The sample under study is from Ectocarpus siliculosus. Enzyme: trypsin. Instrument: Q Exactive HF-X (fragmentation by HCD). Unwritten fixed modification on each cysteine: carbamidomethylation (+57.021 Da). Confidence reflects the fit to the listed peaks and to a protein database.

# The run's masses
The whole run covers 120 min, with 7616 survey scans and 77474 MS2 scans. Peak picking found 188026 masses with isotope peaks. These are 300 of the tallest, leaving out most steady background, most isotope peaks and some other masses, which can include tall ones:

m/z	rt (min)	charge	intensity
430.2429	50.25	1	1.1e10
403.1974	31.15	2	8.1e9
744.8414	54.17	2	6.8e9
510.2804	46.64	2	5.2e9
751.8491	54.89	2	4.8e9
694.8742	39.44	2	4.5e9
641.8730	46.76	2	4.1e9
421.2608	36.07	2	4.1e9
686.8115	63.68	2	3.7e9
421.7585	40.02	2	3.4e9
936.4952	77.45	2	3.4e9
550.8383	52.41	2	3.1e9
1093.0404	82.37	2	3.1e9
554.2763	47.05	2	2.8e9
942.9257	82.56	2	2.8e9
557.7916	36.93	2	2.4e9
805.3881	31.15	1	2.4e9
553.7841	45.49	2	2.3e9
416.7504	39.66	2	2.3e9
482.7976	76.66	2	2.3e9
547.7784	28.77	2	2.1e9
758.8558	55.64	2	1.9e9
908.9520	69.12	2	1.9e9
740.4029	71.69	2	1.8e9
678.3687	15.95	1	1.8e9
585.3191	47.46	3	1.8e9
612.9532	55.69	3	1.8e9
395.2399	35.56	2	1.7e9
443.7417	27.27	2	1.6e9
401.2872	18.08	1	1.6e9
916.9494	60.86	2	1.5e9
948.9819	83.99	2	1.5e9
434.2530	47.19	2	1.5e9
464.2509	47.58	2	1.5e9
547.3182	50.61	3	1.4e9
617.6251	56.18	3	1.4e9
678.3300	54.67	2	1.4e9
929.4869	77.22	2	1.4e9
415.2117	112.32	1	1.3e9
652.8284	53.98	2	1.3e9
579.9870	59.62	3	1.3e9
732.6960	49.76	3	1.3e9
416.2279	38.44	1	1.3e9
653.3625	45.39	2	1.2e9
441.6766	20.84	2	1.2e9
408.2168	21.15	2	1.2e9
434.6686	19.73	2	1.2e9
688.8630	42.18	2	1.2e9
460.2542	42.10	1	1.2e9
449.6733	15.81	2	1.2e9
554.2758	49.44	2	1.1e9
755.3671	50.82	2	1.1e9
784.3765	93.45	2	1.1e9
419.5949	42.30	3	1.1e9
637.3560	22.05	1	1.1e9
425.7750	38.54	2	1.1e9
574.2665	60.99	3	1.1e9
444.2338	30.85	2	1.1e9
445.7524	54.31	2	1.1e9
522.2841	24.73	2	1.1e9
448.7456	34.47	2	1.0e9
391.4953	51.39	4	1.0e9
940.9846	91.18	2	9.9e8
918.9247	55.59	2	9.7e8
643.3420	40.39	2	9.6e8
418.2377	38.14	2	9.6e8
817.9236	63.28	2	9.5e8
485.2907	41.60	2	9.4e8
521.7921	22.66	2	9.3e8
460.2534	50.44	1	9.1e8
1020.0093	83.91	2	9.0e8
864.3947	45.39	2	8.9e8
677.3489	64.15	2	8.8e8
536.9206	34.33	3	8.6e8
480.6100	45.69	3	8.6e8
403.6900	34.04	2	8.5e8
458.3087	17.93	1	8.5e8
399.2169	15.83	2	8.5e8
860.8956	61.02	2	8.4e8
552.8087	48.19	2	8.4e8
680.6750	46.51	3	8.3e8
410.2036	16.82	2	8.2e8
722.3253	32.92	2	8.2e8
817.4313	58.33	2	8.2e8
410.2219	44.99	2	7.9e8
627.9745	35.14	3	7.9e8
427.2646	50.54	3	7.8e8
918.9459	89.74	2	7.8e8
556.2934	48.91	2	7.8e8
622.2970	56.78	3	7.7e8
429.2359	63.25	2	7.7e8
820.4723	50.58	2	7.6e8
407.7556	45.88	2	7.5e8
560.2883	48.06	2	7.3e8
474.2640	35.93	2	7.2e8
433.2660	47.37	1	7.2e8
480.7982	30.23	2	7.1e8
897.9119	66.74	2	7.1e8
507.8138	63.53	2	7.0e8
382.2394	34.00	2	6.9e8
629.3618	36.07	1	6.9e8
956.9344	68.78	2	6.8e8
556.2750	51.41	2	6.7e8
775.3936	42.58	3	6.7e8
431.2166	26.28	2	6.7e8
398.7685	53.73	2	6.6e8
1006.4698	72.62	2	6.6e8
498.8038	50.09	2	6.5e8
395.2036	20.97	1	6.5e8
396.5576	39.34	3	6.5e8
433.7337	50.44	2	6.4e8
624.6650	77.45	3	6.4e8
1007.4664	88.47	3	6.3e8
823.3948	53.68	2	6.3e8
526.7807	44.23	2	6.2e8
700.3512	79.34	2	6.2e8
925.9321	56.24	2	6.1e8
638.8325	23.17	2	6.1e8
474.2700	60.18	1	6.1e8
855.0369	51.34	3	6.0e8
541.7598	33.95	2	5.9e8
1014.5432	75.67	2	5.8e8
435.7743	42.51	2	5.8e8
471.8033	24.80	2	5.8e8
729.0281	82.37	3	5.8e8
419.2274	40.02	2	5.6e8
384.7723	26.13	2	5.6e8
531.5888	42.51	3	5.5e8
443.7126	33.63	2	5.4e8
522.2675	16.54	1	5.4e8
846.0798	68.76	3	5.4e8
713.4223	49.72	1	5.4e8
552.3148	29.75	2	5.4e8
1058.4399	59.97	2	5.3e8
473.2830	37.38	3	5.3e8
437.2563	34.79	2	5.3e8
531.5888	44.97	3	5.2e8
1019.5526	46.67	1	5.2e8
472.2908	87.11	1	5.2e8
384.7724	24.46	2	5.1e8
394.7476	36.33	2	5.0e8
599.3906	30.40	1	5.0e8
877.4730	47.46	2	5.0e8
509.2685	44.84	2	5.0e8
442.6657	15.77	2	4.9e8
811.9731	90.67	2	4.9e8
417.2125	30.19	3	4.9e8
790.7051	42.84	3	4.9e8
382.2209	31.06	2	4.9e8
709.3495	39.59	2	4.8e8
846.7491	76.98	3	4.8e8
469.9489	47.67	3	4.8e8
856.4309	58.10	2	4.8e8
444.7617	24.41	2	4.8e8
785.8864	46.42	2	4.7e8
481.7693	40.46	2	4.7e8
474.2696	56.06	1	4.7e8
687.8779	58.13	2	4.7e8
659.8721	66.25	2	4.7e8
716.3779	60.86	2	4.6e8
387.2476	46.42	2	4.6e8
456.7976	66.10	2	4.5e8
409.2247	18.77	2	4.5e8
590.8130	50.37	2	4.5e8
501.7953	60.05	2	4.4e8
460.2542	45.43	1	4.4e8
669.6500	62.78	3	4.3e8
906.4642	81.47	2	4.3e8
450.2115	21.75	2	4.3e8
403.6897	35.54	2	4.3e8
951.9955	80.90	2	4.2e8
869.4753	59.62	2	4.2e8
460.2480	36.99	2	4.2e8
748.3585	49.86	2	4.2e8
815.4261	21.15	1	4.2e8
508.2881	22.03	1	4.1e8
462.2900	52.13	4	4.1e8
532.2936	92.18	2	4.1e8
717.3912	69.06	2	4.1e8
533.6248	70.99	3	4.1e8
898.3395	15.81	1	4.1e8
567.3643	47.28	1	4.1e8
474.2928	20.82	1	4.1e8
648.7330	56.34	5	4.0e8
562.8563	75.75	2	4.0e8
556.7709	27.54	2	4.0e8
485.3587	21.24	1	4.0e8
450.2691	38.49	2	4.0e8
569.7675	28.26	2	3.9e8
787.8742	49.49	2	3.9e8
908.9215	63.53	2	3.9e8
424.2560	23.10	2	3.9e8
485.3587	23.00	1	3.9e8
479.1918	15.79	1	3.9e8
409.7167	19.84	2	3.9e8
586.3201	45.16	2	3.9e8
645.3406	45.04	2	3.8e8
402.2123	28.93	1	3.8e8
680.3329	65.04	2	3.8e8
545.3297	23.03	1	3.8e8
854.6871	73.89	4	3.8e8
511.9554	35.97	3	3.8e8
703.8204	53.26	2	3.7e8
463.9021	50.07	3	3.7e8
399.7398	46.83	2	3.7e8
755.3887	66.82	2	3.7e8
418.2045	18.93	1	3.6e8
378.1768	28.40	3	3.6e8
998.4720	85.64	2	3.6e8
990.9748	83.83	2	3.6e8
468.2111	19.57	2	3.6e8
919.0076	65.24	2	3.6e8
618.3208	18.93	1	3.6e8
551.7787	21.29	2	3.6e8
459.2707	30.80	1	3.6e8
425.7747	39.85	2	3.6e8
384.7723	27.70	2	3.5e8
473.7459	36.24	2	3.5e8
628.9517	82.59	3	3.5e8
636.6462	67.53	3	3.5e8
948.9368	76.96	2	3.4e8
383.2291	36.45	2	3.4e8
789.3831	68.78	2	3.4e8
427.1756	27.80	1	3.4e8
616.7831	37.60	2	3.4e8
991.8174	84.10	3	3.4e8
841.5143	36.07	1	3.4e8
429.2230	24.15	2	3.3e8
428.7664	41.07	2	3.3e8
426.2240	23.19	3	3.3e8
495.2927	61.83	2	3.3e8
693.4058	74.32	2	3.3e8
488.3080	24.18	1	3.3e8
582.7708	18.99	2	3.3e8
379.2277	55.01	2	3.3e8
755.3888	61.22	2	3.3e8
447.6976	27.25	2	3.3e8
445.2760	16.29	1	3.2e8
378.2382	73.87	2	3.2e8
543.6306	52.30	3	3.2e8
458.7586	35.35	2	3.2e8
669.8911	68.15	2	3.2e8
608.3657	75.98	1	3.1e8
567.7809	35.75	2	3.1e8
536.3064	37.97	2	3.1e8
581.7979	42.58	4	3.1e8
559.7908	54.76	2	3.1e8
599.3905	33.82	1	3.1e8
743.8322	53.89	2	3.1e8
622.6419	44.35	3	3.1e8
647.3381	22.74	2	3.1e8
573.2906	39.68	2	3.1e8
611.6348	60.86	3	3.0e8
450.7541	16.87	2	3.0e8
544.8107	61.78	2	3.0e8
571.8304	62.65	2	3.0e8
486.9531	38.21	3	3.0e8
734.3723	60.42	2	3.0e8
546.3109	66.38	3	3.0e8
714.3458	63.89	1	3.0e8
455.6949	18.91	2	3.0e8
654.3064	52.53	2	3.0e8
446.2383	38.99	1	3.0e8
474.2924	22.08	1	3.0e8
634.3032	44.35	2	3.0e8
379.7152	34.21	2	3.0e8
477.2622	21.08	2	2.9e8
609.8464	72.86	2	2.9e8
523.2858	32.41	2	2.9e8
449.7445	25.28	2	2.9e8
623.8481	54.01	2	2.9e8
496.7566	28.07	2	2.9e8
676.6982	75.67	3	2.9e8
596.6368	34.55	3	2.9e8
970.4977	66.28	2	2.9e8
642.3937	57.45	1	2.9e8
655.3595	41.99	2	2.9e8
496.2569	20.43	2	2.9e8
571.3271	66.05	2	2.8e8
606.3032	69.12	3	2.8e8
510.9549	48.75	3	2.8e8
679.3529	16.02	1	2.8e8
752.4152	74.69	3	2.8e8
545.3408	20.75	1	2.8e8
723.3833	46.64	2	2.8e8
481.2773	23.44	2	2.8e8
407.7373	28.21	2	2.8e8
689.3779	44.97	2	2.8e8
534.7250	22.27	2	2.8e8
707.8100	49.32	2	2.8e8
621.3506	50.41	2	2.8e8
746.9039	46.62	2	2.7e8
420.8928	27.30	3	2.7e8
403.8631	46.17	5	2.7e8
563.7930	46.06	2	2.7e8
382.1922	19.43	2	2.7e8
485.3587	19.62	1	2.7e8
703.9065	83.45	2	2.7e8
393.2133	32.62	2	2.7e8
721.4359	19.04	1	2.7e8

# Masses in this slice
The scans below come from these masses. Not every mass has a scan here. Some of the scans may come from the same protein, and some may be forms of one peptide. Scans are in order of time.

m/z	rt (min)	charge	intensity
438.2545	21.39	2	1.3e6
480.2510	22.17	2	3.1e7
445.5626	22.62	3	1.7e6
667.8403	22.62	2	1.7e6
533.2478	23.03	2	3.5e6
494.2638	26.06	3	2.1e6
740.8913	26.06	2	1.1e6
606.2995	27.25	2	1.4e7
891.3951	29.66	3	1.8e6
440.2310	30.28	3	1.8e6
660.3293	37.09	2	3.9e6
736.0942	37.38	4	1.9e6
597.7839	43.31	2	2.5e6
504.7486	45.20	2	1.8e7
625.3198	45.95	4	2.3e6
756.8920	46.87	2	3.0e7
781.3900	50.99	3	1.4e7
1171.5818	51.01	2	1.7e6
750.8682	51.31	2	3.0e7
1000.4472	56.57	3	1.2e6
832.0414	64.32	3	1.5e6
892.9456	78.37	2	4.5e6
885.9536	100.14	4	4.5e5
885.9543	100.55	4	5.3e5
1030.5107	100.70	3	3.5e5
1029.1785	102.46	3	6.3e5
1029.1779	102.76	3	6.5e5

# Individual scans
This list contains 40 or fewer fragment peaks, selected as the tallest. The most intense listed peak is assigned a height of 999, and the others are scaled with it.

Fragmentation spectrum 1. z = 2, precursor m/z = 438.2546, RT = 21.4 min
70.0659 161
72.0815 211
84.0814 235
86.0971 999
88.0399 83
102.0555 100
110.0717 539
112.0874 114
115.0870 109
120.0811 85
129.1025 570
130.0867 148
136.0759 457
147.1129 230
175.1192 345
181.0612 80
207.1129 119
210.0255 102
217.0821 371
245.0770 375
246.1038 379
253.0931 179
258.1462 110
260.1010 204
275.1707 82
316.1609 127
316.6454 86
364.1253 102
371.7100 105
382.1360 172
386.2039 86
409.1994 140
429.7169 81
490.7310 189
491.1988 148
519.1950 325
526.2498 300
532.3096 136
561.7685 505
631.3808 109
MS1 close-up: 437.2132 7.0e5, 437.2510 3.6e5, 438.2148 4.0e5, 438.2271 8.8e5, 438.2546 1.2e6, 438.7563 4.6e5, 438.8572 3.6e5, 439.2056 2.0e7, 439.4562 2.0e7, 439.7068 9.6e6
Matches: unknown

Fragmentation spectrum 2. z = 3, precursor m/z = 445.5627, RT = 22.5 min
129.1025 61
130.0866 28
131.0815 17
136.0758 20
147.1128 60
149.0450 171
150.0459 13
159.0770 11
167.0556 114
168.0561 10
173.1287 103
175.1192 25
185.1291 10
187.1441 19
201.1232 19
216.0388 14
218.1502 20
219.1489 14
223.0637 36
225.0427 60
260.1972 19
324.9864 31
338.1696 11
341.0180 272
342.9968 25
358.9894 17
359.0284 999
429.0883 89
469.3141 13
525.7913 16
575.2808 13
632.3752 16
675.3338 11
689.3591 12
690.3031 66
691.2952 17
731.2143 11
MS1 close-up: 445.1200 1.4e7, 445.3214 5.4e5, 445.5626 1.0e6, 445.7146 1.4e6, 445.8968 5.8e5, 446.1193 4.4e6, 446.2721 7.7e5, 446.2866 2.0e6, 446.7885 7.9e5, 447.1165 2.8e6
Matches:
  LRDSM[Oxidation]QQLEAK | 60%
Marked peaks: 129.1025: y1-H2O+, 130.0866: y1-NH3+, 147.1128: y1+, 201.1232: y2-NH3+, 218.1502: y2+

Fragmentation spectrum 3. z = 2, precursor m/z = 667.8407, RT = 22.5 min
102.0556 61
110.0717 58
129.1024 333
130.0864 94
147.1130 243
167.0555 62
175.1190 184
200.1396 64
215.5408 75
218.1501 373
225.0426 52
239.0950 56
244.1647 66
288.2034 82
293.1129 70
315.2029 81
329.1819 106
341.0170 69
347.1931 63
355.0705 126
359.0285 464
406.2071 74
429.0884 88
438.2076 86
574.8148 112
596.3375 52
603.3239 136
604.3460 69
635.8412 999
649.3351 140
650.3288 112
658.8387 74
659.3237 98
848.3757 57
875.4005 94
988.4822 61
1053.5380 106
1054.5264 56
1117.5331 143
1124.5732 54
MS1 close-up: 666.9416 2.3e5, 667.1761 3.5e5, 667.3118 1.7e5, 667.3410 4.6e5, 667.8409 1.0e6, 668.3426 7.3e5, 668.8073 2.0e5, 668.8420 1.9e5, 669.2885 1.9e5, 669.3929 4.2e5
Matches:
  LRDSM[Oxidation]QQLEAK | 90%
Marked peaks: 102.0556: immonium E, 129.1024: y1-H2O+, 130.0864: y1-NH3+, 147.1130: y1+, 200.1396: y2-H2O+, 218.1501: y2+, 329.1819: y3-H2O+, 347.1931: y3+, 438.2076: b7++, 635.8412: precursor-CH4SO++, 658.8387: precursor-H2O++, 659.3237: precursor-NH3++, 875.4005: b7+, 988.4822: b8+, 1053.5380: b9-CH4SO+, 1117.5331: b9+, 1124.5732: b10-CH4SO+

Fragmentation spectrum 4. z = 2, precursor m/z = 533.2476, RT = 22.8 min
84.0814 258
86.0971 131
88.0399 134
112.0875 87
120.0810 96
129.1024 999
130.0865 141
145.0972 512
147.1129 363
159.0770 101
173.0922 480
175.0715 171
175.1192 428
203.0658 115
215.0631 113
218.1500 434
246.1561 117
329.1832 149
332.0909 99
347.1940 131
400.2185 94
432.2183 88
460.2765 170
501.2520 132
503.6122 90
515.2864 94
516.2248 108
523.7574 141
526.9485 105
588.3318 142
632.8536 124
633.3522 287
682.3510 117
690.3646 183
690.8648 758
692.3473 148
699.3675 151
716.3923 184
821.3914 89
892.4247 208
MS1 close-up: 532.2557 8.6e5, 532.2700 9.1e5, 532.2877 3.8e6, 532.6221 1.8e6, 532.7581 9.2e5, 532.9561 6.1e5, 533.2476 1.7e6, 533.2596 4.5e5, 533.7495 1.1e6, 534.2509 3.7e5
Against scan 3, this peptide measures about 269.19 Da lighter. Recurring here: that scan's y1+, y2+ and y3+.
Matches:
  DSM[Oxidation]QQLEAK | 99%
Marked peaks: 84.0814: immonium K-NH3, 86.0971: immonium L/I, 88.0399: a1+, 129.1024: y1-H2O+, 130.0865: y1-NH3+, 147.1129: y1+, 175.0715: a2+, 203.0658: b2+, 218.1500: y2+, 329.1832: y3-H2O+, 332.0909: b3-H2O+, 347.1940: y3+, 400.2185: y7-CH4SO++, 432.2183: y7++, 460.2765: y4+, 501.2520: precursor-CH4SO++, 588.3318: y5+, 699.3675: y6-NH3+, 716.3923: y6+

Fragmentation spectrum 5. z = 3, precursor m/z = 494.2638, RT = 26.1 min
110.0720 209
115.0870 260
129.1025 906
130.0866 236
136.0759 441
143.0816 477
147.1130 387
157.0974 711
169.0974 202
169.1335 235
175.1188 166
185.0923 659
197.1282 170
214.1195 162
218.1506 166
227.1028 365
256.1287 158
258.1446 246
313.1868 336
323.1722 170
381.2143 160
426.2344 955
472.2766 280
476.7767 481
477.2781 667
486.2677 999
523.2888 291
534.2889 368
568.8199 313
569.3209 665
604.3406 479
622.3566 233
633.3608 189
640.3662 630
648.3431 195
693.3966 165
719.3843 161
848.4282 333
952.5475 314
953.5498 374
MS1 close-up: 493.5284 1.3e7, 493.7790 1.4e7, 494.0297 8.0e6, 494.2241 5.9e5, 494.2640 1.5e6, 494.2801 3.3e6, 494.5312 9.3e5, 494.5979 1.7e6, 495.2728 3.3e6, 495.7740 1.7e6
Matches:
  IRQSYAEVSATQK | 90%
Marked peaks: 129.1025: y1-H2O+, 130.0866: y1-NH3+, 136.0759: immonium Y, 147.1130: y1+, 258.1446: y2-NH3+, 534.2889: y5+, 633.3608: y6+, 648.3431: b5+, 719.3843: b6+, 848.4282: b7+

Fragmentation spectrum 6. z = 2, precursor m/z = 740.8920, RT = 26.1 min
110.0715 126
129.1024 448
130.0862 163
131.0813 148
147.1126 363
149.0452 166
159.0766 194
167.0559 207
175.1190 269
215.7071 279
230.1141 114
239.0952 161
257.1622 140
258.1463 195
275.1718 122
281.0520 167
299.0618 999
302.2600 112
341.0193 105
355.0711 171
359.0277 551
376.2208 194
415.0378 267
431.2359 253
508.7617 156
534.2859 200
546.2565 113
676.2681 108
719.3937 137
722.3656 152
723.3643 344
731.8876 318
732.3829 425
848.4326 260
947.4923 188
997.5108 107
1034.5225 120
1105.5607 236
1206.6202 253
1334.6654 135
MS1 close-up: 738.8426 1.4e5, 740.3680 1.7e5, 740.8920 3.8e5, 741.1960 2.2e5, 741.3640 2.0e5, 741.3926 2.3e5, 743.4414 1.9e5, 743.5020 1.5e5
The same neutral mass as scan 5, at another charge and at about the same time. The peaks in common include scan 5's b6+, b7+, y1+ and y5+.
Matches:
  IRQSYAEVSATQK | 99%
Marked peaks: 129.1024: y1-H2O+, 130.0862: y1-NH3+, 147.1126: y1+, 257.1622: y2-H2O+, 258.1463: y2-NH3+, 275.1718: y2+, 376.2208: y3+, 508.7617: b9-H2O++, 534.2859: y5+, 719.3937: b6+, 731.8876: precursor-H2O++, 732.3829: precursor-NH3++, 848.4326: b7+, 947.4923: b8+, 1034.5225: b9+, 1105.5607: b10+, 1206.6202: b11+, 1334.6654: b12+

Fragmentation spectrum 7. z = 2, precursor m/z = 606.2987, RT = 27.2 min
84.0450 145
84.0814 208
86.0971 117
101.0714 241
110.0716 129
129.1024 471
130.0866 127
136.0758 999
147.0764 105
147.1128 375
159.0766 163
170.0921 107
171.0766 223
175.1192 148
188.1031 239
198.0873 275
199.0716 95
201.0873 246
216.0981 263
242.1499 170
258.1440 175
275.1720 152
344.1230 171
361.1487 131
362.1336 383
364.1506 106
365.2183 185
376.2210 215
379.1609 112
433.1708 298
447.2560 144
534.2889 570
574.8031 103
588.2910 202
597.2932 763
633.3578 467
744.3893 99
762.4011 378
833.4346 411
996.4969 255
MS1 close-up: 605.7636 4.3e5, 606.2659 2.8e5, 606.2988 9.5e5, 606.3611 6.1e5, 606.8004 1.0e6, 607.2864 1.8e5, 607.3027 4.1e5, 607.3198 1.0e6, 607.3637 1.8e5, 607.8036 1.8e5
Compared with scan 6, this peptide measures about 269.19 Da lighter. The peaks in common include that scan's y1+, y2+, y3+ and y5+.
Matches:
  QSYAEVSATQK | 99%
Marked peaks: 84.0450: immonium E-H2O, 84.0814: immonium K-NH3, 101.0714: a1+, 129.1024: y1-H2O+, 130.0866: y1-NH3+, 136.0758: immonium Y, 147.1128: y1+, 159.0766: int SA, 188.1031: a2+, 198.0873: b2-H2O+, 199.0716: b2-NH3+, 201.0873: int AE, 216.0981: b2+, 258.1440: y2-NH3+, 275.1720: y2+, 361.1487: b3-H2O+, 362.1336: b3-NH3+, 364.1506: int YAE, 376.2210: y3+, 379.1609: b3+, 433.1708: b4-NH3+, 447.2560: y4+, 534.2889: y5+, 597.2932: precursor-H2O++, 633.3578: y6+, 744.3893: y7-H2O+, 762.4011: y7+, 833.4346: y8+, 996.4969: y9+

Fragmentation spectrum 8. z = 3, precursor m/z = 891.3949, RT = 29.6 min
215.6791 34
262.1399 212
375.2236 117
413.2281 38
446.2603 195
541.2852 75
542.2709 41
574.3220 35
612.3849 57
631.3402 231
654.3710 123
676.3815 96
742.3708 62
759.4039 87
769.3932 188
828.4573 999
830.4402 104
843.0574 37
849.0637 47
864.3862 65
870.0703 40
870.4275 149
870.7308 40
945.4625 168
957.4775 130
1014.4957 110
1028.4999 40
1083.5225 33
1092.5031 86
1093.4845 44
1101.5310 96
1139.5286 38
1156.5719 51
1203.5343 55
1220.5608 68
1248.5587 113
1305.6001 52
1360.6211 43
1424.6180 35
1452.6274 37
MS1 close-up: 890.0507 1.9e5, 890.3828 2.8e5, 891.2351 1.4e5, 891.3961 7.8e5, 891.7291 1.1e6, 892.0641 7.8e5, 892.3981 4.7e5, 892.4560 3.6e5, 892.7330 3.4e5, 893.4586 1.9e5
Matches:
  RQQQLDTSGSM[Dioxidation]GMQM[Oxidation]DAQGQALDK | 55%
  RQQQLDTSGSMGM[Dioxidation]QM[Oxidation]DAQGQALDK | 30%
Marked peaks for the first candidate: 262.1399: y2+, 375.2236: y3+, 413.2281: b3+, 446.2603: y4+, 541.2852: b4+, 542.2709: b10-H2O++, 574.3220: y5+, 631.3402: y6+, 654.3710: b5+, 742.3708: y7-NH3+, 759.4039: y7+, 769.3932: b6+, 830.4402: y8+, 870.0703: precursor-CH4SO+++, 945.4625: y9+, 957.4775: b8+, 1014.4957: b9+, 1028.4999: y10-CH4SO+, 1083.5225: b10-H2O+, 1092.5031: y10+, 1101.5310: b10+, 1203.5343: y11-NH3+, 1220.5608: y11+, 1452.6274: b13+

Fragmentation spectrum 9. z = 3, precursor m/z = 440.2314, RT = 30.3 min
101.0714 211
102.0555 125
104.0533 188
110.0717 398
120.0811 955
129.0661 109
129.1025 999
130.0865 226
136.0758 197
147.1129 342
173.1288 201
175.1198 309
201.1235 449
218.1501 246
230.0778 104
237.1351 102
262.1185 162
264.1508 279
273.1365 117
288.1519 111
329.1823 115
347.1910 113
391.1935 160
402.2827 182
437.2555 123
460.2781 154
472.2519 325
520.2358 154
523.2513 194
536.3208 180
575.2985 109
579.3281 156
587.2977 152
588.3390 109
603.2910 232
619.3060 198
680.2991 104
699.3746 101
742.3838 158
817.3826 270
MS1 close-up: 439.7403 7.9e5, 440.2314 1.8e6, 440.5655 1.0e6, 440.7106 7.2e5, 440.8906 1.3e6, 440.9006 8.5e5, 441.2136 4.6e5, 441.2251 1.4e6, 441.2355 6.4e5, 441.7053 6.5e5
Compared with scan 3, this peptide measures about 15.99 Da lighter. Recurring here: that scan's y1+, y2+ and y3+.
Matches:
  LRDSMQQLEAK | 99%
Marked peaks: 101.0714: immonium Q, 102.0555: immonium E, 104.0533: immonium M, 129.1025: y1-H2O+, 130.0865: y1-NH3+, 147.1129: y1+, 201.1235: y2-NH3+, 218.1501: y2+, 329.1823: y3-H2O+, 347.1910: y3+, 460.2781: y4+, 472.2519: b4+, 575.2985: a5+, 588.3390: y5+, 603.2910: b5+, 699.3746: y6-NH3+

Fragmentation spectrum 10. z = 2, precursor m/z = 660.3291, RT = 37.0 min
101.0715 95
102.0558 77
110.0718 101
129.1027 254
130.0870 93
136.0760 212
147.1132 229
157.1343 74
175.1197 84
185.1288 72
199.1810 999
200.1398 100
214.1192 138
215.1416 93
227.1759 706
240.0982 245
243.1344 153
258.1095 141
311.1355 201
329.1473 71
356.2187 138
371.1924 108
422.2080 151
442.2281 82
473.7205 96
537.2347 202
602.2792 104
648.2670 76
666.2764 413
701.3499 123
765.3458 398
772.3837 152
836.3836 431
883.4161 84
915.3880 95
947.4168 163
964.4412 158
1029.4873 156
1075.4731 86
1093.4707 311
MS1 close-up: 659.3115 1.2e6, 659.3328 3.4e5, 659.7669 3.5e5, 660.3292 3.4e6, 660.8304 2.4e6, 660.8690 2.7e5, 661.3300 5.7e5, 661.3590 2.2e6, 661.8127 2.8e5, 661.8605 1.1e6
Matches:
  ILEQAVEDM[Oxidation]QK | 99%
Marked peaks: 101.0715: immonium Q, 102.0558: immonium E, 129.1027: y1-H2O+, 130.0870: y1-NH3+, 147.1132: y1+, 199.1810: a2+, 215.1416: int LE-CO, 227.1759: b2+, 240.0982: int EQ-H2O, 243.1344: int LE, 258.1095: int EQ, 311.1355: int EQA-H2O, 329.1473: int EQA, 356.2187: b3+, 371.1924: int LEQ, 422.2080: y3+, 442.2281: int LEQA, 473.7205: y8-H2O++, 537.2347: y4+, 602.2792: y5-CH4SO+, 648.2670: y5-H2O+, 666.2764: y5+, 701.3499: y6-CH4SO+, 765.3458: y6+, 772.3837: y7-CH4SO+, 836.3836: y7+, 947.4168: y8-NH3+, 964.4412: y8+, 1029.4873: y9-CH4SO+, 1075.4731: y9-H2O+

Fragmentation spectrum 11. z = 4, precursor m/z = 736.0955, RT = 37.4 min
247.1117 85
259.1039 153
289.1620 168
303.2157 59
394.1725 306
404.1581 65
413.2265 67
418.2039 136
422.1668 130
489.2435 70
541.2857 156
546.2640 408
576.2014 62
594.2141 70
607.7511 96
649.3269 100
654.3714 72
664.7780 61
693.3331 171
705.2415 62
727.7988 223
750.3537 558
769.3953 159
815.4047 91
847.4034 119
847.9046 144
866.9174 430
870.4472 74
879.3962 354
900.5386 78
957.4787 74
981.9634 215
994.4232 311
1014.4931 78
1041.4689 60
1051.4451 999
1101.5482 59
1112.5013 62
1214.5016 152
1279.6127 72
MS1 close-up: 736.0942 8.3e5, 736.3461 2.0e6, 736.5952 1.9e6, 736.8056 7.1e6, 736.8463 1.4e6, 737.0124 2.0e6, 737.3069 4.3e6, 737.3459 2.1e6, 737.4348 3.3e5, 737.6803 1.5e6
Matches:
  RQQQLDTSGSM[Oxidation]GMQM[Dioxidation]DAQGQALDKLR | 20%
  RQQQLDTSGSM[Oxidation]GM[Dioxidation]QMDAQGQALDKLR | 10%
Marked peaks for the first candidate: 413.2265: b3+, 541.2857: b4+, 546.2640: y14+++, 654.3714: b5+, 769.3953: b6+, 847.4034: y15++, 847.9046: y15++ iso1, 870.4472: b7+, 900.5386: y8+, 957.4787: b8+, 1014.4931: b9+, 1101.5482: b10+

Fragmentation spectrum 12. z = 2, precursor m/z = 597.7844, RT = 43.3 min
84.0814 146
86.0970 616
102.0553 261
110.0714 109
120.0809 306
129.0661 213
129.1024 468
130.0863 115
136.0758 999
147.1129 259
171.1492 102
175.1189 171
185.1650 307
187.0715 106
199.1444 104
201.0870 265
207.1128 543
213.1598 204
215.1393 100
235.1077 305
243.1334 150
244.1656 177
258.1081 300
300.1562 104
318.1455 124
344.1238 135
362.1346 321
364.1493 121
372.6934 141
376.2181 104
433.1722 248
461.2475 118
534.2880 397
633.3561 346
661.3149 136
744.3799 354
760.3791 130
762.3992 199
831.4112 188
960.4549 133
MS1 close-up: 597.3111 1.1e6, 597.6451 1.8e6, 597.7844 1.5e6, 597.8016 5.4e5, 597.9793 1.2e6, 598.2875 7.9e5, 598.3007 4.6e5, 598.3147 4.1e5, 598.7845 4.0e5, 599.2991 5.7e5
Against scan 7, this peptide measures about 17.03 Da lighter. The peaks in common include scan 7's y1+, y3+, y5+, y6+ and y7+. Moved by the same mass: that scan's b3+ to 362.1346.
Matches:
  [Gln->pyro-Glu]-QSYAEVSATQK | 99%
Marked peaks: 84.0814: immonium K-NH3, 102.0553: immonium E, 129.1024: y1-H2O+, 130.0863: y1-NH3+, 136.0758: immonium Y, 147.1129: y1+, 300.1562: int AEV, 344.1238: b3-H2O+, 362.1346: b3+, 364.1493: int YAE, 372.6934: y7-H2O++, 376.2181: y3+, 433.1722: b4+, 534.2880: y5+, 633.3561: y6+, 762.3992: y7+

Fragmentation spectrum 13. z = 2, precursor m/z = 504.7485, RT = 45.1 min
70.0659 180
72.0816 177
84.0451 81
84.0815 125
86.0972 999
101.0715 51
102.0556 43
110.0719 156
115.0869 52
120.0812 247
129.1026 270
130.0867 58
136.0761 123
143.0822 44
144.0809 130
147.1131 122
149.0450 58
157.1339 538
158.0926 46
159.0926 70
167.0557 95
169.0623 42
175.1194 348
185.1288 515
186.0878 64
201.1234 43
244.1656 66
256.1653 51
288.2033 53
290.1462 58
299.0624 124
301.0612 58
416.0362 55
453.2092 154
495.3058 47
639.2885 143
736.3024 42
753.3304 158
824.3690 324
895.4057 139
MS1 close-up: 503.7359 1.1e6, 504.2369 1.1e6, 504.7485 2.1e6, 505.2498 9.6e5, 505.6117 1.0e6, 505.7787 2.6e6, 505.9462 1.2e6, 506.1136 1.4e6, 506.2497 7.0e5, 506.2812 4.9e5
Matches:
  LAANWYDR | 99%
Marked peaks: 86.0972: immonium L/I, 115.0869: int AA-CO, 136.0761: immonium Y, 143.0822: int AA, 157.1339: a2+, 158.0926: y1-NH3+, 159.0926: immonium W, 175.1194: y1+, 185.1288: b2+, 186.0878: int AN, 256.1653: b3+, 290.1462: y2+, 453.2092: y3+, 639.2885: y4+, 736.3024: y5-NH3+, 753.3304: y5+, 824.3690: y6+, 895.4057: y7+

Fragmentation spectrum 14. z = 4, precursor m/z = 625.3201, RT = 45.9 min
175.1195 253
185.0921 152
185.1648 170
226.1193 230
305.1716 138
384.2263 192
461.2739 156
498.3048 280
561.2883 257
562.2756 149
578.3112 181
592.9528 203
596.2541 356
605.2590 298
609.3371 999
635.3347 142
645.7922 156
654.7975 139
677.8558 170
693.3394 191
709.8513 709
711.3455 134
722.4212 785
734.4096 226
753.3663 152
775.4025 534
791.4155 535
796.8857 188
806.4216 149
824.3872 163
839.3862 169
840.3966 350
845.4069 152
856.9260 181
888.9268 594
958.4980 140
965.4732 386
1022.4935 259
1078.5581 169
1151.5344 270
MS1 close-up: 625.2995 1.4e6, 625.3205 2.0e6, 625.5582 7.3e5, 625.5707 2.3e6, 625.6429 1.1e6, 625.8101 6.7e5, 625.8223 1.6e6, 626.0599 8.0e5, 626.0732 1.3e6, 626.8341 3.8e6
Matches:
  KGPTPQLPSSSPAVESELDQM[Oxidation]KR | 99%
Marked peaks: 175.1195: y1+, 185.0921: int PS, 226.1193: int PQ, 305.1716: b6++, 384.2263: b4+, 561.2883: y4-NH3+, 578.3112: y4+, 592.9528: y16+++, 609.3371: b6+, 677.8558: y12-CH4SO++, 693.3394: y5+, 709.8513: y12++, 722.4212: b7+, 753.3663: y13++, 796.8857: y14++, 806.4216: y6+, 840.3966: y15++, 856.9260: y16-CH4SO++, 888.9268: y16++, 958.4980: y8-CH4SO+, 1022.4935: y8+, 1151.5344: y9+

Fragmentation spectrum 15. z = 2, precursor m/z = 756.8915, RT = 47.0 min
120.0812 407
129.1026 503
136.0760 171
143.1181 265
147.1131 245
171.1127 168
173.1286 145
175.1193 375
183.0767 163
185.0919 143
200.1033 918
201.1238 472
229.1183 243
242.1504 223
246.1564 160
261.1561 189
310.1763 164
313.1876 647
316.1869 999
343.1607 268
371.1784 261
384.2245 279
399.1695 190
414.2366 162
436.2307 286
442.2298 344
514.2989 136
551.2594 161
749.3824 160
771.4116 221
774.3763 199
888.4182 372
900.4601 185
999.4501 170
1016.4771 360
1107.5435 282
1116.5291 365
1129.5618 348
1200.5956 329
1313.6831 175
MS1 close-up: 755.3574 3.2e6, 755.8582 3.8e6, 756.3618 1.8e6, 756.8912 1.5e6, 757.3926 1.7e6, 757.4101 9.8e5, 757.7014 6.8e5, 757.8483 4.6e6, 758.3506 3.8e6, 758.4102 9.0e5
Matches:
  AQLALQNGDENLAR | 99%
Marked peaks: 175.1193: y1+, 183.0767: b2-NH3+, 200.1033: b2+, 246.1564: y2+, 313.1876: b3+, 384.2245: b4+, 774.3763: y7+, 888.4182: y8+, 999.4501: y9-NH3+, 1016.4771: y9+, 1129.5618: y10+, 1200.5956: y11+, 1313.6831: y12+

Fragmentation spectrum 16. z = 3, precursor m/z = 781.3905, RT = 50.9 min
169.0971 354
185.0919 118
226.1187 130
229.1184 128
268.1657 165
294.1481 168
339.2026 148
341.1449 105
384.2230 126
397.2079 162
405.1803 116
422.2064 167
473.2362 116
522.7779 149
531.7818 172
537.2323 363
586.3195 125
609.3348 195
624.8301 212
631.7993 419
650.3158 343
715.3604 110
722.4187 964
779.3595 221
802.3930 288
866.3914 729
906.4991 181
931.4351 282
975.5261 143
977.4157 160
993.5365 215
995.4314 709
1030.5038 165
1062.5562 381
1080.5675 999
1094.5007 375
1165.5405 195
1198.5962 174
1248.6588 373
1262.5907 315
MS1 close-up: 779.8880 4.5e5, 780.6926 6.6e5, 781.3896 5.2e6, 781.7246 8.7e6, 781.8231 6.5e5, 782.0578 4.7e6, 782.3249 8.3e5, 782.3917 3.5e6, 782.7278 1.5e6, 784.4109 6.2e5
Compared with scan 14, this peptide measures about 156.10 Da lighter. The peaks in common include scan 14's b4+, b6+ and b7+. Moved by the same mass: scan 14's y4+ to 422.2064 (y3+ here), y5+ to 537.2323 (y4+ here), y6+ to 650.3158 (y5+ here), y8+ to 866.3914 (y7+ here), y9+ to 995.4314 (y8+ here).
Matches:
  KGPTPQLPSSSPAVESELDQM[Oxidation]K | 99%
Marked peaks: 169.0971: b2-NH3+, 185.0919: int PS, 226.1187: int PQ, 229.1184: int VE, 268.1657: int PAV, 294.1481: y2+, 339.2026: int PQL, 384.2230: b4+, 397.2079: int PAVE, 405.1803: y3-NH3+, 422.2064: y3+, 473.2362: y4-CH4SO+, 531.7818: b11-H2O++, 537.2323: y4+, 586.3195: y5-CH4SO+, 609.3348: b6+, 624.8301: b13++, 631.7993: y11++, 650.3158: y5+, 715.3604: y6-CH4SO+, 722.4187: b7+, 779.3595: y6+, 802.3930: y7-CH4SO+, 866.3914: y7+, 906.4991: b9+, 931.4351: y8-CH4SO+, 975.5261: b10-H2O+, 977.4157: y8-H2O+, 993.5365: b10+, 995.4314: y8+, 1030.5038: y19++, 1062.5562: b11-H2O+, 1080.5675: b11+, 1094.5007: y9+, 1165.5405: y10+, 1198.5962: y11-CH4SO+, 1248.6588: b13+, 1262.5907: y11+

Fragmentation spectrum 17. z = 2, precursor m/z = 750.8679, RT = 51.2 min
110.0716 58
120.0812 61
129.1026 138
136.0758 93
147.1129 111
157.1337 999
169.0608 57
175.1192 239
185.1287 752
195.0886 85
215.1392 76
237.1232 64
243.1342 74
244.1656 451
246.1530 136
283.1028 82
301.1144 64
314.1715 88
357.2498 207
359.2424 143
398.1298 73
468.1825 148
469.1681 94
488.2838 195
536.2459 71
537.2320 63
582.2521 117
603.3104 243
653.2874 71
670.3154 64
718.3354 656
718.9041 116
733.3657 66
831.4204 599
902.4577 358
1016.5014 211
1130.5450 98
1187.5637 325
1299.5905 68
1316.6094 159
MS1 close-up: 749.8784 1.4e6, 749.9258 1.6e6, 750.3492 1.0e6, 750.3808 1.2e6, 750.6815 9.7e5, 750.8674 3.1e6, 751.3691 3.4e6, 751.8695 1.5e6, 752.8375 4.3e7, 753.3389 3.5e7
Matches:
  ALEGNNAIDDELAR | 99%
Marked peaks: 157.1337: a2+, 175.1192: y1+, 185.1287: b2+, 215.1392: int LE-CO, 243.1342: int LE, 246.1530: y2+, 283.1028: int EGN-H2O, 301.1144: int EGN, 314.1715: b3+, 359.2424: y3+, 488.2838: y4+, 582.2521: b6-NH3+, 603.3104: y5+, 653.2874: b7-NH3+, 670.3154: b7+, 718.3354: y6+, 831.4204: y7+, 902.4577: y8+, 1016.5014: y9+, 1130.5450: y10+, 1187.5637: y11+, 1299.5905: y12-NH3+, 1316.6094: y12+

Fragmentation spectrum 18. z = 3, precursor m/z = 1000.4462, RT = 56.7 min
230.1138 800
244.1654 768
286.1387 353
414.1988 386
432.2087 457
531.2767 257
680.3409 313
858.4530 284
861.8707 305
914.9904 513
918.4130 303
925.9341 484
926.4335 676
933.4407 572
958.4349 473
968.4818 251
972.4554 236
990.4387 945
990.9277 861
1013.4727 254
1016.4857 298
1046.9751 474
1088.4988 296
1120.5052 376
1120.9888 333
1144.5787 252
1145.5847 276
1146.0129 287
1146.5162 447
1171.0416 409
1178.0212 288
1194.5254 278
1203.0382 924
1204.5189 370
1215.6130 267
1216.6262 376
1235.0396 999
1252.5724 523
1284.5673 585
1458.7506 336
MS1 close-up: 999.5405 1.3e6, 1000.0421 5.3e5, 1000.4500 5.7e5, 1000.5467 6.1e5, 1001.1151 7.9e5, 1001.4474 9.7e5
Matches:
  TTTQVNDM[Oxidation]LGSITGTTSMDAFDRM[Dioxidation]TEK | 20%
  TTTQVNDM[Oxidation]LGSITGTTSM[Dioxidation]DAFDRMTEK | 15%
Marked peaks for the first candidate: 286.1387: b3-H2O+, 414.1988: b4-H2O+, 432.2087: b4+, 531.2767: b5+, 861.8707: y15++, 918.4130: y16++, 958.4349: y7+, 990.4387: y18++, 1046.9751: y19++, 1088.4988: y20-CH4SO++, 1120.5052: y20++, 1146.0129: y21-CH4SO++, 1146.5162: b11-H2O+, 1178.0212: y21++, 1203.0382: y22-CH4SO++, 1235.0396: y22++, 1252.5724: y23-CH4SO++, 1284.5673: y23++

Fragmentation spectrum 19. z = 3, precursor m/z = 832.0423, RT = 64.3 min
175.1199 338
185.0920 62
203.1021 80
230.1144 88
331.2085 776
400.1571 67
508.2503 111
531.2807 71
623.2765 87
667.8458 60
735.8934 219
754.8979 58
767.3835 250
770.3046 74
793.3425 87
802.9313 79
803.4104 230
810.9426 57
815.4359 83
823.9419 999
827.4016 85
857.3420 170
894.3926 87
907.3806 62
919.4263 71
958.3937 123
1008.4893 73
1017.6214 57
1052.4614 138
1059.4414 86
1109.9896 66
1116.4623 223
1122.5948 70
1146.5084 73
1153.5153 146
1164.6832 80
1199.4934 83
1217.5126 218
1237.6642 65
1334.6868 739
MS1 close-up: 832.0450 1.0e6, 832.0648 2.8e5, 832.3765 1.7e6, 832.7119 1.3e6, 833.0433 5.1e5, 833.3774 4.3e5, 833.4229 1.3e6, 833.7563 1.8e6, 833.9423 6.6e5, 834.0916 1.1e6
Matches:
  TTTQVNDM[Oxidation]LGSITGTTSM[Oxidation]DAFDR | 99%
Marked peaks: 175.1199: y1+, 185.0920: b2-H2O+, 203.1021: b2+, 508.2503: y4+, 531.2807: b5+, 623.2765: y5+, 770.3046: y6+, 793.3425: y7-CH4SO+, 857.3420: y7+, 894.3926: y8-CH4SO+, 907.3806: b8+, 958.3937: y8+, 1052.4614: y10-CH4SO+, 1059.4414: y9+, 1116.4623: y10+, 1146.5084: y21++, 1153.5153: y11-CH4SO+, 1199.4934: y11-H2O+, 1217.5126: y11+

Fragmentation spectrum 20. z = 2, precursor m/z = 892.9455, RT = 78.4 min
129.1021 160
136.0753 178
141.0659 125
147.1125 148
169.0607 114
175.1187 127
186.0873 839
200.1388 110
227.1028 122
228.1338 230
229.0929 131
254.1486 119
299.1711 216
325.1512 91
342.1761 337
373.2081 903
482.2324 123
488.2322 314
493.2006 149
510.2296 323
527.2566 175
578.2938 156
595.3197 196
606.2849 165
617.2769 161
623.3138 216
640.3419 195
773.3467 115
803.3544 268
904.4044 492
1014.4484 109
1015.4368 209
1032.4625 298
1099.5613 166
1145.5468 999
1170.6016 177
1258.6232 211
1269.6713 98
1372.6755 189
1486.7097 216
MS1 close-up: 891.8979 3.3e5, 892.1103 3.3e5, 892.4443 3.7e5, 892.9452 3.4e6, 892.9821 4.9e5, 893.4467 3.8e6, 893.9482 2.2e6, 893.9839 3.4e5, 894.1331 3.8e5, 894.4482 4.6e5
Matches:
  ANLNNILQTWEDPEK | 99%
Marked peaks: 129.1021: y1-H2O+, 147.1125: y1+, 169.0607: b2-NH3+, 186.0873: b2+, 200.1388: int NL-CO, 227.1028: int PE, 228.1338: int NL, 229.0929: int NN, 299.1711: b3+, 342.1761: int NLN, 373.2081: y3+, 488.2322: y4+, 510.2296: b5-NH3+, 527.2566: b5+, 617.2769: y5+, 623.3138: b6-NH3+, 640.3419: b6+, 803.3544: y6+, 904.4044: y7+, 1014.4484: y8-H2O+, 1015.4368: y8-NH3+, 1032.4625: y8+, 1145.5468: y9+, 1258.6232: y10+, 1372.6755: y11+, 1486.7097: y12+

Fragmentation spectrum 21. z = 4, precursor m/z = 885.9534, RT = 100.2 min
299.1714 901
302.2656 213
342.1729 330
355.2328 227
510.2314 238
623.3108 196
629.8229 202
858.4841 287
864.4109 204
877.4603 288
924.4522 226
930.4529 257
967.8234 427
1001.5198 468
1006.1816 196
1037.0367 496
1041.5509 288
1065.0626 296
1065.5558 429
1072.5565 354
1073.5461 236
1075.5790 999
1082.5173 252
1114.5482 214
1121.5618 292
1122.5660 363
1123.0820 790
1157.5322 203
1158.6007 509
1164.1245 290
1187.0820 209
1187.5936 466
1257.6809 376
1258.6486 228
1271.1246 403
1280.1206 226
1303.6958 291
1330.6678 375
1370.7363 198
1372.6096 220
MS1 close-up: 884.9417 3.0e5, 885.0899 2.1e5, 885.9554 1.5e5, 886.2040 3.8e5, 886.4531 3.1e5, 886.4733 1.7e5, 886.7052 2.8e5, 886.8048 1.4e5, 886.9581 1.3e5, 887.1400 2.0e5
Matches:
  ANLNNILQTWEDPEKILEQAVEDM[Oxidation]QKDLVK | 90%
Marked peaks: 299.1714: b3+, 355.2328: int ILQ, 510.2314: b5-NH3+, 623.3108: b6-NH3+, 967.8234: y24+++, 1065.0626: y18++, 1065.5558: y18++ iso1, 1121.5618: y9+, 1122.5660: y19++, 1187.0820: y20++, 1187.5936: y20++ iso1, 1271.1246: y21-H2O++, 1280.1206: y21++, 1330.6678: y22++

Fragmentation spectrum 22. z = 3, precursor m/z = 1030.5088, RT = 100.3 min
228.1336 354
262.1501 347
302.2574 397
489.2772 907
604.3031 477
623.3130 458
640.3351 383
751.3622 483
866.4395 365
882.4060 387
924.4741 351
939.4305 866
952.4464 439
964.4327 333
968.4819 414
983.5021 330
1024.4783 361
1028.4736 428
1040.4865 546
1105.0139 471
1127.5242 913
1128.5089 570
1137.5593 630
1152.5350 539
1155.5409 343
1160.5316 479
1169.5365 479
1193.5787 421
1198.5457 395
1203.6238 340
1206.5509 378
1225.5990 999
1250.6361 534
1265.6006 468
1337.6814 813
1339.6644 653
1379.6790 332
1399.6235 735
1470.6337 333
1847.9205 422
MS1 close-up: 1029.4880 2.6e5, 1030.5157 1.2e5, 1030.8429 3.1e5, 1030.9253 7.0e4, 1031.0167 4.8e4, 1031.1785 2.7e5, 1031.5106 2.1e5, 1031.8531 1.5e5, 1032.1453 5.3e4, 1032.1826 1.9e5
Matches:
  ANLNNILQTW[Trp->Kynurenin]EDPEKILEQAVEDM[Oxidation]QK | 35%
Marked peaks: 623.3130: b6-NH3+, 640.3351: b6+, 964.4327: y8+, 1105.0139: y18++, 1160.5316: y19-NH3++, 1193.5787: y20-CH4SO++, 1203.6238: b21-H2O++, 1206.5509: y10+, 1225.5990: y20++, 1399.6235: b12-NH3+

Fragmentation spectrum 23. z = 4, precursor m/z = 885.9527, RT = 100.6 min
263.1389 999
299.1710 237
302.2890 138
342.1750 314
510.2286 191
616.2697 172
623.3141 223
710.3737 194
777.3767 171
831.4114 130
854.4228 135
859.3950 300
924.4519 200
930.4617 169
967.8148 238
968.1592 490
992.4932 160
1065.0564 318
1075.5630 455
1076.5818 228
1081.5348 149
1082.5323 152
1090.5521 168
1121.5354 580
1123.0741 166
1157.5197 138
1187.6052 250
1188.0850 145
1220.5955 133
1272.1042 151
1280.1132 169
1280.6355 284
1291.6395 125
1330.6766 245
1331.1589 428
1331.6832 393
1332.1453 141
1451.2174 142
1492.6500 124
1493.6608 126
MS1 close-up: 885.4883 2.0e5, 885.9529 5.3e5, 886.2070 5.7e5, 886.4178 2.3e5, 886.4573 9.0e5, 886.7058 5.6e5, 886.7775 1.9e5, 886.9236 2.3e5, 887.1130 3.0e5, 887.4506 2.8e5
The same precursor as scan 21 and at about the same time. The peaks in common include scan 21's b3+, y18++, y21++, y22++ and y24+++.
Matches:
  ANLNNILQTWEDPEKILEQAVEDM[Oxidation]QKDLVK | 90%
Marked peaks: 299.1710: b3+, 342.1750: int NLN, 510.2286: b5-NH3+, 623.3141: b6-NH3+, 710.3737: y12++, 831.4114: y14++, 967.8148: y24+++, 992.4932: y8+, 1065.0564: y18++, 1081.5348: y27+++, 1121.5354: y9+, 1220.5955: y10+, 1280.1132: y21++, 1280.6355: b11-NH3+, 1291.6395: y11+, 1330.6766: y22++, 1451.2174: y24++

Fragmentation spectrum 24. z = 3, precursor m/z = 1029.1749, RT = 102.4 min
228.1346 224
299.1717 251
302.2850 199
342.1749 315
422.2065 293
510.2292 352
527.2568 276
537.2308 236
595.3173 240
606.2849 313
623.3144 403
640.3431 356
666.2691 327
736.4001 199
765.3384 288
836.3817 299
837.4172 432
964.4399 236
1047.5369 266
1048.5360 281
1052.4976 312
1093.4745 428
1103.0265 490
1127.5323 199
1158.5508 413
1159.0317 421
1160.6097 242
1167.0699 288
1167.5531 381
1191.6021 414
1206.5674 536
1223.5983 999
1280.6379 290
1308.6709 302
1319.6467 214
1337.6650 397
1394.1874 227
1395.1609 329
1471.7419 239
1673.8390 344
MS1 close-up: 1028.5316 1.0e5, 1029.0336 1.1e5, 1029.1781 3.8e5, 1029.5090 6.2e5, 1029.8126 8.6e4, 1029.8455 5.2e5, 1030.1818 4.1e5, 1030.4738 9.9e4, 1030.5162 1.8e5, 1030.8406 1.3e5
Relative to scan 23, this peptide measures about 455.28 Da lighter. Shared peaks include that scan's b3+. Moved by the same mass, divided by the ion's charge: scan 23's y9+ to 666.2691 (y5+ here), y18++ to 837.4172 (y14++ here), y21++ to 1052.4976 (y17++ here), y22++ to 1103.0265 (y18++ here), y24++ to 1223.5983 (y20++ here).
Matches:
  ANLNNILQTWEDPEKILEQAVEDM[Oxidation]QK | 99%
Marked peaks: 228.1346: int NL, 299.1717: b3+, 342.1749: int NLN, 422.2065: y3+, 510.2292: b5-NH3+, 527.2568: b5+, 537.2308: y4+, 623.3144: b6-NH3+, 640.3431: b6+, 666.2691: y5+, 736.4001: b7-NH3+, 765.3384: y6+, 836.3817: y7+, 837.4172: y14++, 964.4399: y8+, 1052.4976: y17++, 1093.4745: y9+, 1103.0265: y18++, 1158.5508: y19-NH3++, 1167.0699: y19++, 1191.6021: y20-CH4SO++, 1206.5674: y10+, 1223.5983: y20++, 1280.6379: b11-NH3+, 1319.6467: y11+, 1394.1874: y23++, 1673.8390: y14+

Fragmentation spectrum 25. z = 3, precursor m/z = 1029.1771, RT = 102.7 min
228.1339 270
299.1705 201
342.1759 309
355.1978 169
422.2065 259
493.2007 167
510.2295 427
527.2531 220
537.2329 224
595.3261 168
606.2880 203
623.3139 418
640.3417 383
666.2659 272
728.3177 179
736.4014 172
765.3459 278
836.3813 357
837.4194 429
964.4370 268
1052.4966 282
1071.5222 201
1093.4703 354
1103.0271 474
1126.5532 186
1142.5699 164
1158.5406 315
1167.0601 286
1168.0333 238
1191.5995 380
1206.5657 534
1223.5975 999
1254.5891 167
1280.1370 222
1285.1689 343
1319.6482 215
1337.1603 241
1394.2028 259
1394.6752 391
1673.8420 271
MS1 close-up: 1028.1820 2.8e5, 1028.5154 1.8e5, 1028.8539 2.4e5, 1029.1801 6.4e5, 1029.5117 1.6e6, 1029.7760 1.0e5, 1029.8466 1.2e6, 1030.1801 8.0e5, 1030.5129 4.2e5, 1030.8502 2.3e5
Same precursor as scan 24 and at about the same time. Shared peaks include that scan's y10+, y11+, y14+, y14++, y17++, y18++, y19++ and y20++.
Matches:
  ANLNNILQTWEDPEKILEQAVEDM[Oxidation]QK | 99%
Marked peaks: 228.1339: int NL, 299.1705: b3+, 342.1759: int NLN, 355.1978: int PEK, 422.2065: y3+, 510.2295: b5-NH3+, 527.2531: b5+, 537.2329: y4+, 623.3139: b6-NH3+, 640.3417: b6+, 666.2659: y5+, 736.4014: b7-NH3+, 765.3459: y6+, 836.3813: y7+, 837.4194: y14++, 964.4370: y8+, 1052.4966: y17++, 1093.4703: y9+, 1103.0271: y18++, 1142.5699: y10-CH4SO+, 1158.5406: y19-NH3++, 1167.0601: y19++, 1191.5995: y20-CH4SO++, 1206.5657: y10+, 1223.5975: y20++, 1280.1370: y21++, 1319.6482: y11+, 1337.1603: y22++, 1394.6752: b12-H2O+, 1673.8420: y14+

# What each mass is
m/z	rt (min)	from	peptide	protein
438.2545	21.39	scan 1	unlabelled	-
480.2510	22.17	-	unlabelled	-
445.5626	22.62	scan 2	LRDSM[Oxidation]QQLEAK (uncertain)	Probable membrane-associated 30 kDa protein, chloroplast (D7FR71), if the peptide is right
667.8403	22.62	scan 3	LRDSM[Oxidation]QQLEAK	Probable membrane-associated 30 kDa protein, chloroplast (D7FR71)
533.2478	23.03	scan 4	DSM[Oxidation]QQLEAK	Probable membrane-associated 30 kDa protein, chloroplast (D7FR71)
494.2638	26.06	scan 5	IRQSYAEVSATQK	Probable membrane-associated 30 kDa protein, chloroplast (D7FR71)
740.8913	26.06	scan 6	IRQSYAEVSATQK	Probable membrane-associated 30 kDa protein, chloroplast (D7FR71)
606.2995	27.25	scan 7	QSYAEVSATQK	Probable membrane-associated 30 kDa protein, chloroplast (D7FR71)
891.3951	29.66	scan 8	RQQQLDTSGSM[Dioxidation]GMQM[Oxidation]DAQGQALDK (site uncertain)	Probable membrane-associated 30 kDa protein, chloroplast (D7FR71)
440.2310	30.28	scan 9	LRDSMQQLEAK	Probable membrane-associated 30 kDa protein, chloroplast (D7FR71)
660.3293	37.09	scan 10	ILEQAVEDM[Oxidation]QK	Probable membrane-associated 30 kDa protein, chloroplast (D7FR71)
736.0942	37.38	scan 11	RQQQLDTSGSM[Oxidation]GMQM[Dioxidation]DAQGQALDKLR (only a guess)	Probable membrane-associated 30 kDa protein, chloroplast (D7FR71), if the peptide is right
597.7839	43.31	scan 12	[Gln->pyro-Glu]-QSYAEVSATQK	Probable membrane-associated 30 kDa protein, chloroplast (D7FR71)
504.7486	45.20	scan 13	LAANWYDR	Probable membrane-associated 30 kDa protein, chloroplast (D7FR71)
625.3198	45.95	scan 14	KGPTPQLPSSSPAVESELDQM[Oxidation]KR	Probable membrane-associated 30 kDa protein, chloroplast (D7FR71)
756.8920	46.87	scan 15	AQLALQNGDENLAR	Probable membrane-associated 30 kDa protein, chloroplast (D7FR71)
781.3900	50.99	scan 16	KGPTPQLPSSSPAVESELDQM[Oxidation]K	Probable membrane-associated 30 kDa protein, chloroplast (D7FR71)
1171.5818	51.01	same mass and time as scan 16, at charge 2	KGPTPQLPSSSPAVESELDQM[Oxidation]K	Probable membrane-associated 30 kDa protein, chloroplast (D7FR71)
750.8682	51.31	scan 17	ALEGNNAIDDELAR	Probable membrane-associated 30 kDa protein, chloroplast (D7FR71)
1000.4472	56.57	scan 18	TTTQVNDM[Oxidation]LGSITGTTSMDAFDRM[Dioxidation]TEK (only a guess)	Probable membrane-associated 30 kDa protein, chloroplast (D7FR71), if the peptide is right
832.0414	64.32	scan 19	TTTQVNDM[Oxidation]LGSITGTTSM[Oxidation]DAFDR	Probable membrane-associated 30 kDa protein, chloroplast (D7FR71)
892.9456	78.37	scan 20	ANLNNILQTWEDPEK	Probable membrane-associated 30 kDa protein, chloroplast (D7FR71)
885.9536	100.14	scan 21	ANLNNILQTWEDPEKILEQAVEDM[Oxidation]QKDLVK	Probable membrane-associated 30 kDa protein, chloroplast (D7FR71)
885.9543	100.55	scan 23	ANLNNILQTWEDPEKILEQAVEDM[Oxidation]QKDLVK	Probable membrane-associated 30 kDa protein, chloroplast (D7FR71)
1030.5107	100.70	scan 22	ANLNNILQTW[Trp->Kynurenin]EDPEKILEQAVEDM[Oxidation]QK (only a guess)	Probable membrane-associated 30 kDa protein, chloroplast (D7FR71), if the peptide is right
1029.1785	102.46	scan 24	ANLNNILQTWEDPEKILEQAVEDM[Oxidation]QK	Probable membrane-associated 30 kDa protein, chloroplast (D7FR71)
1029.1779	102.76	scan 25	ANLNNILQTWEDPEKILEQAVEDM[Oxidation]QK	Probable membrane-associated 30 kDa protein, chloroplast (D7FR71)

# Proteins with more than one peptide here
- Scans 3, 4, 5, 6, 7, 8, 9, 10, 12, 13, 14, 15, 16, 17, 19, 20, 21, 23, 24 and 25: 15 peptides of Probable membrane-associated 30 kDa protein, chloroplast (Esi_0211_0017, D7FR71). These scans cover residues 143-185, 197-218, 224-258, 278-300, 332-345 and 354-376 of its 384 residues. Scans 2, 11, 18 and 22 may belong here too.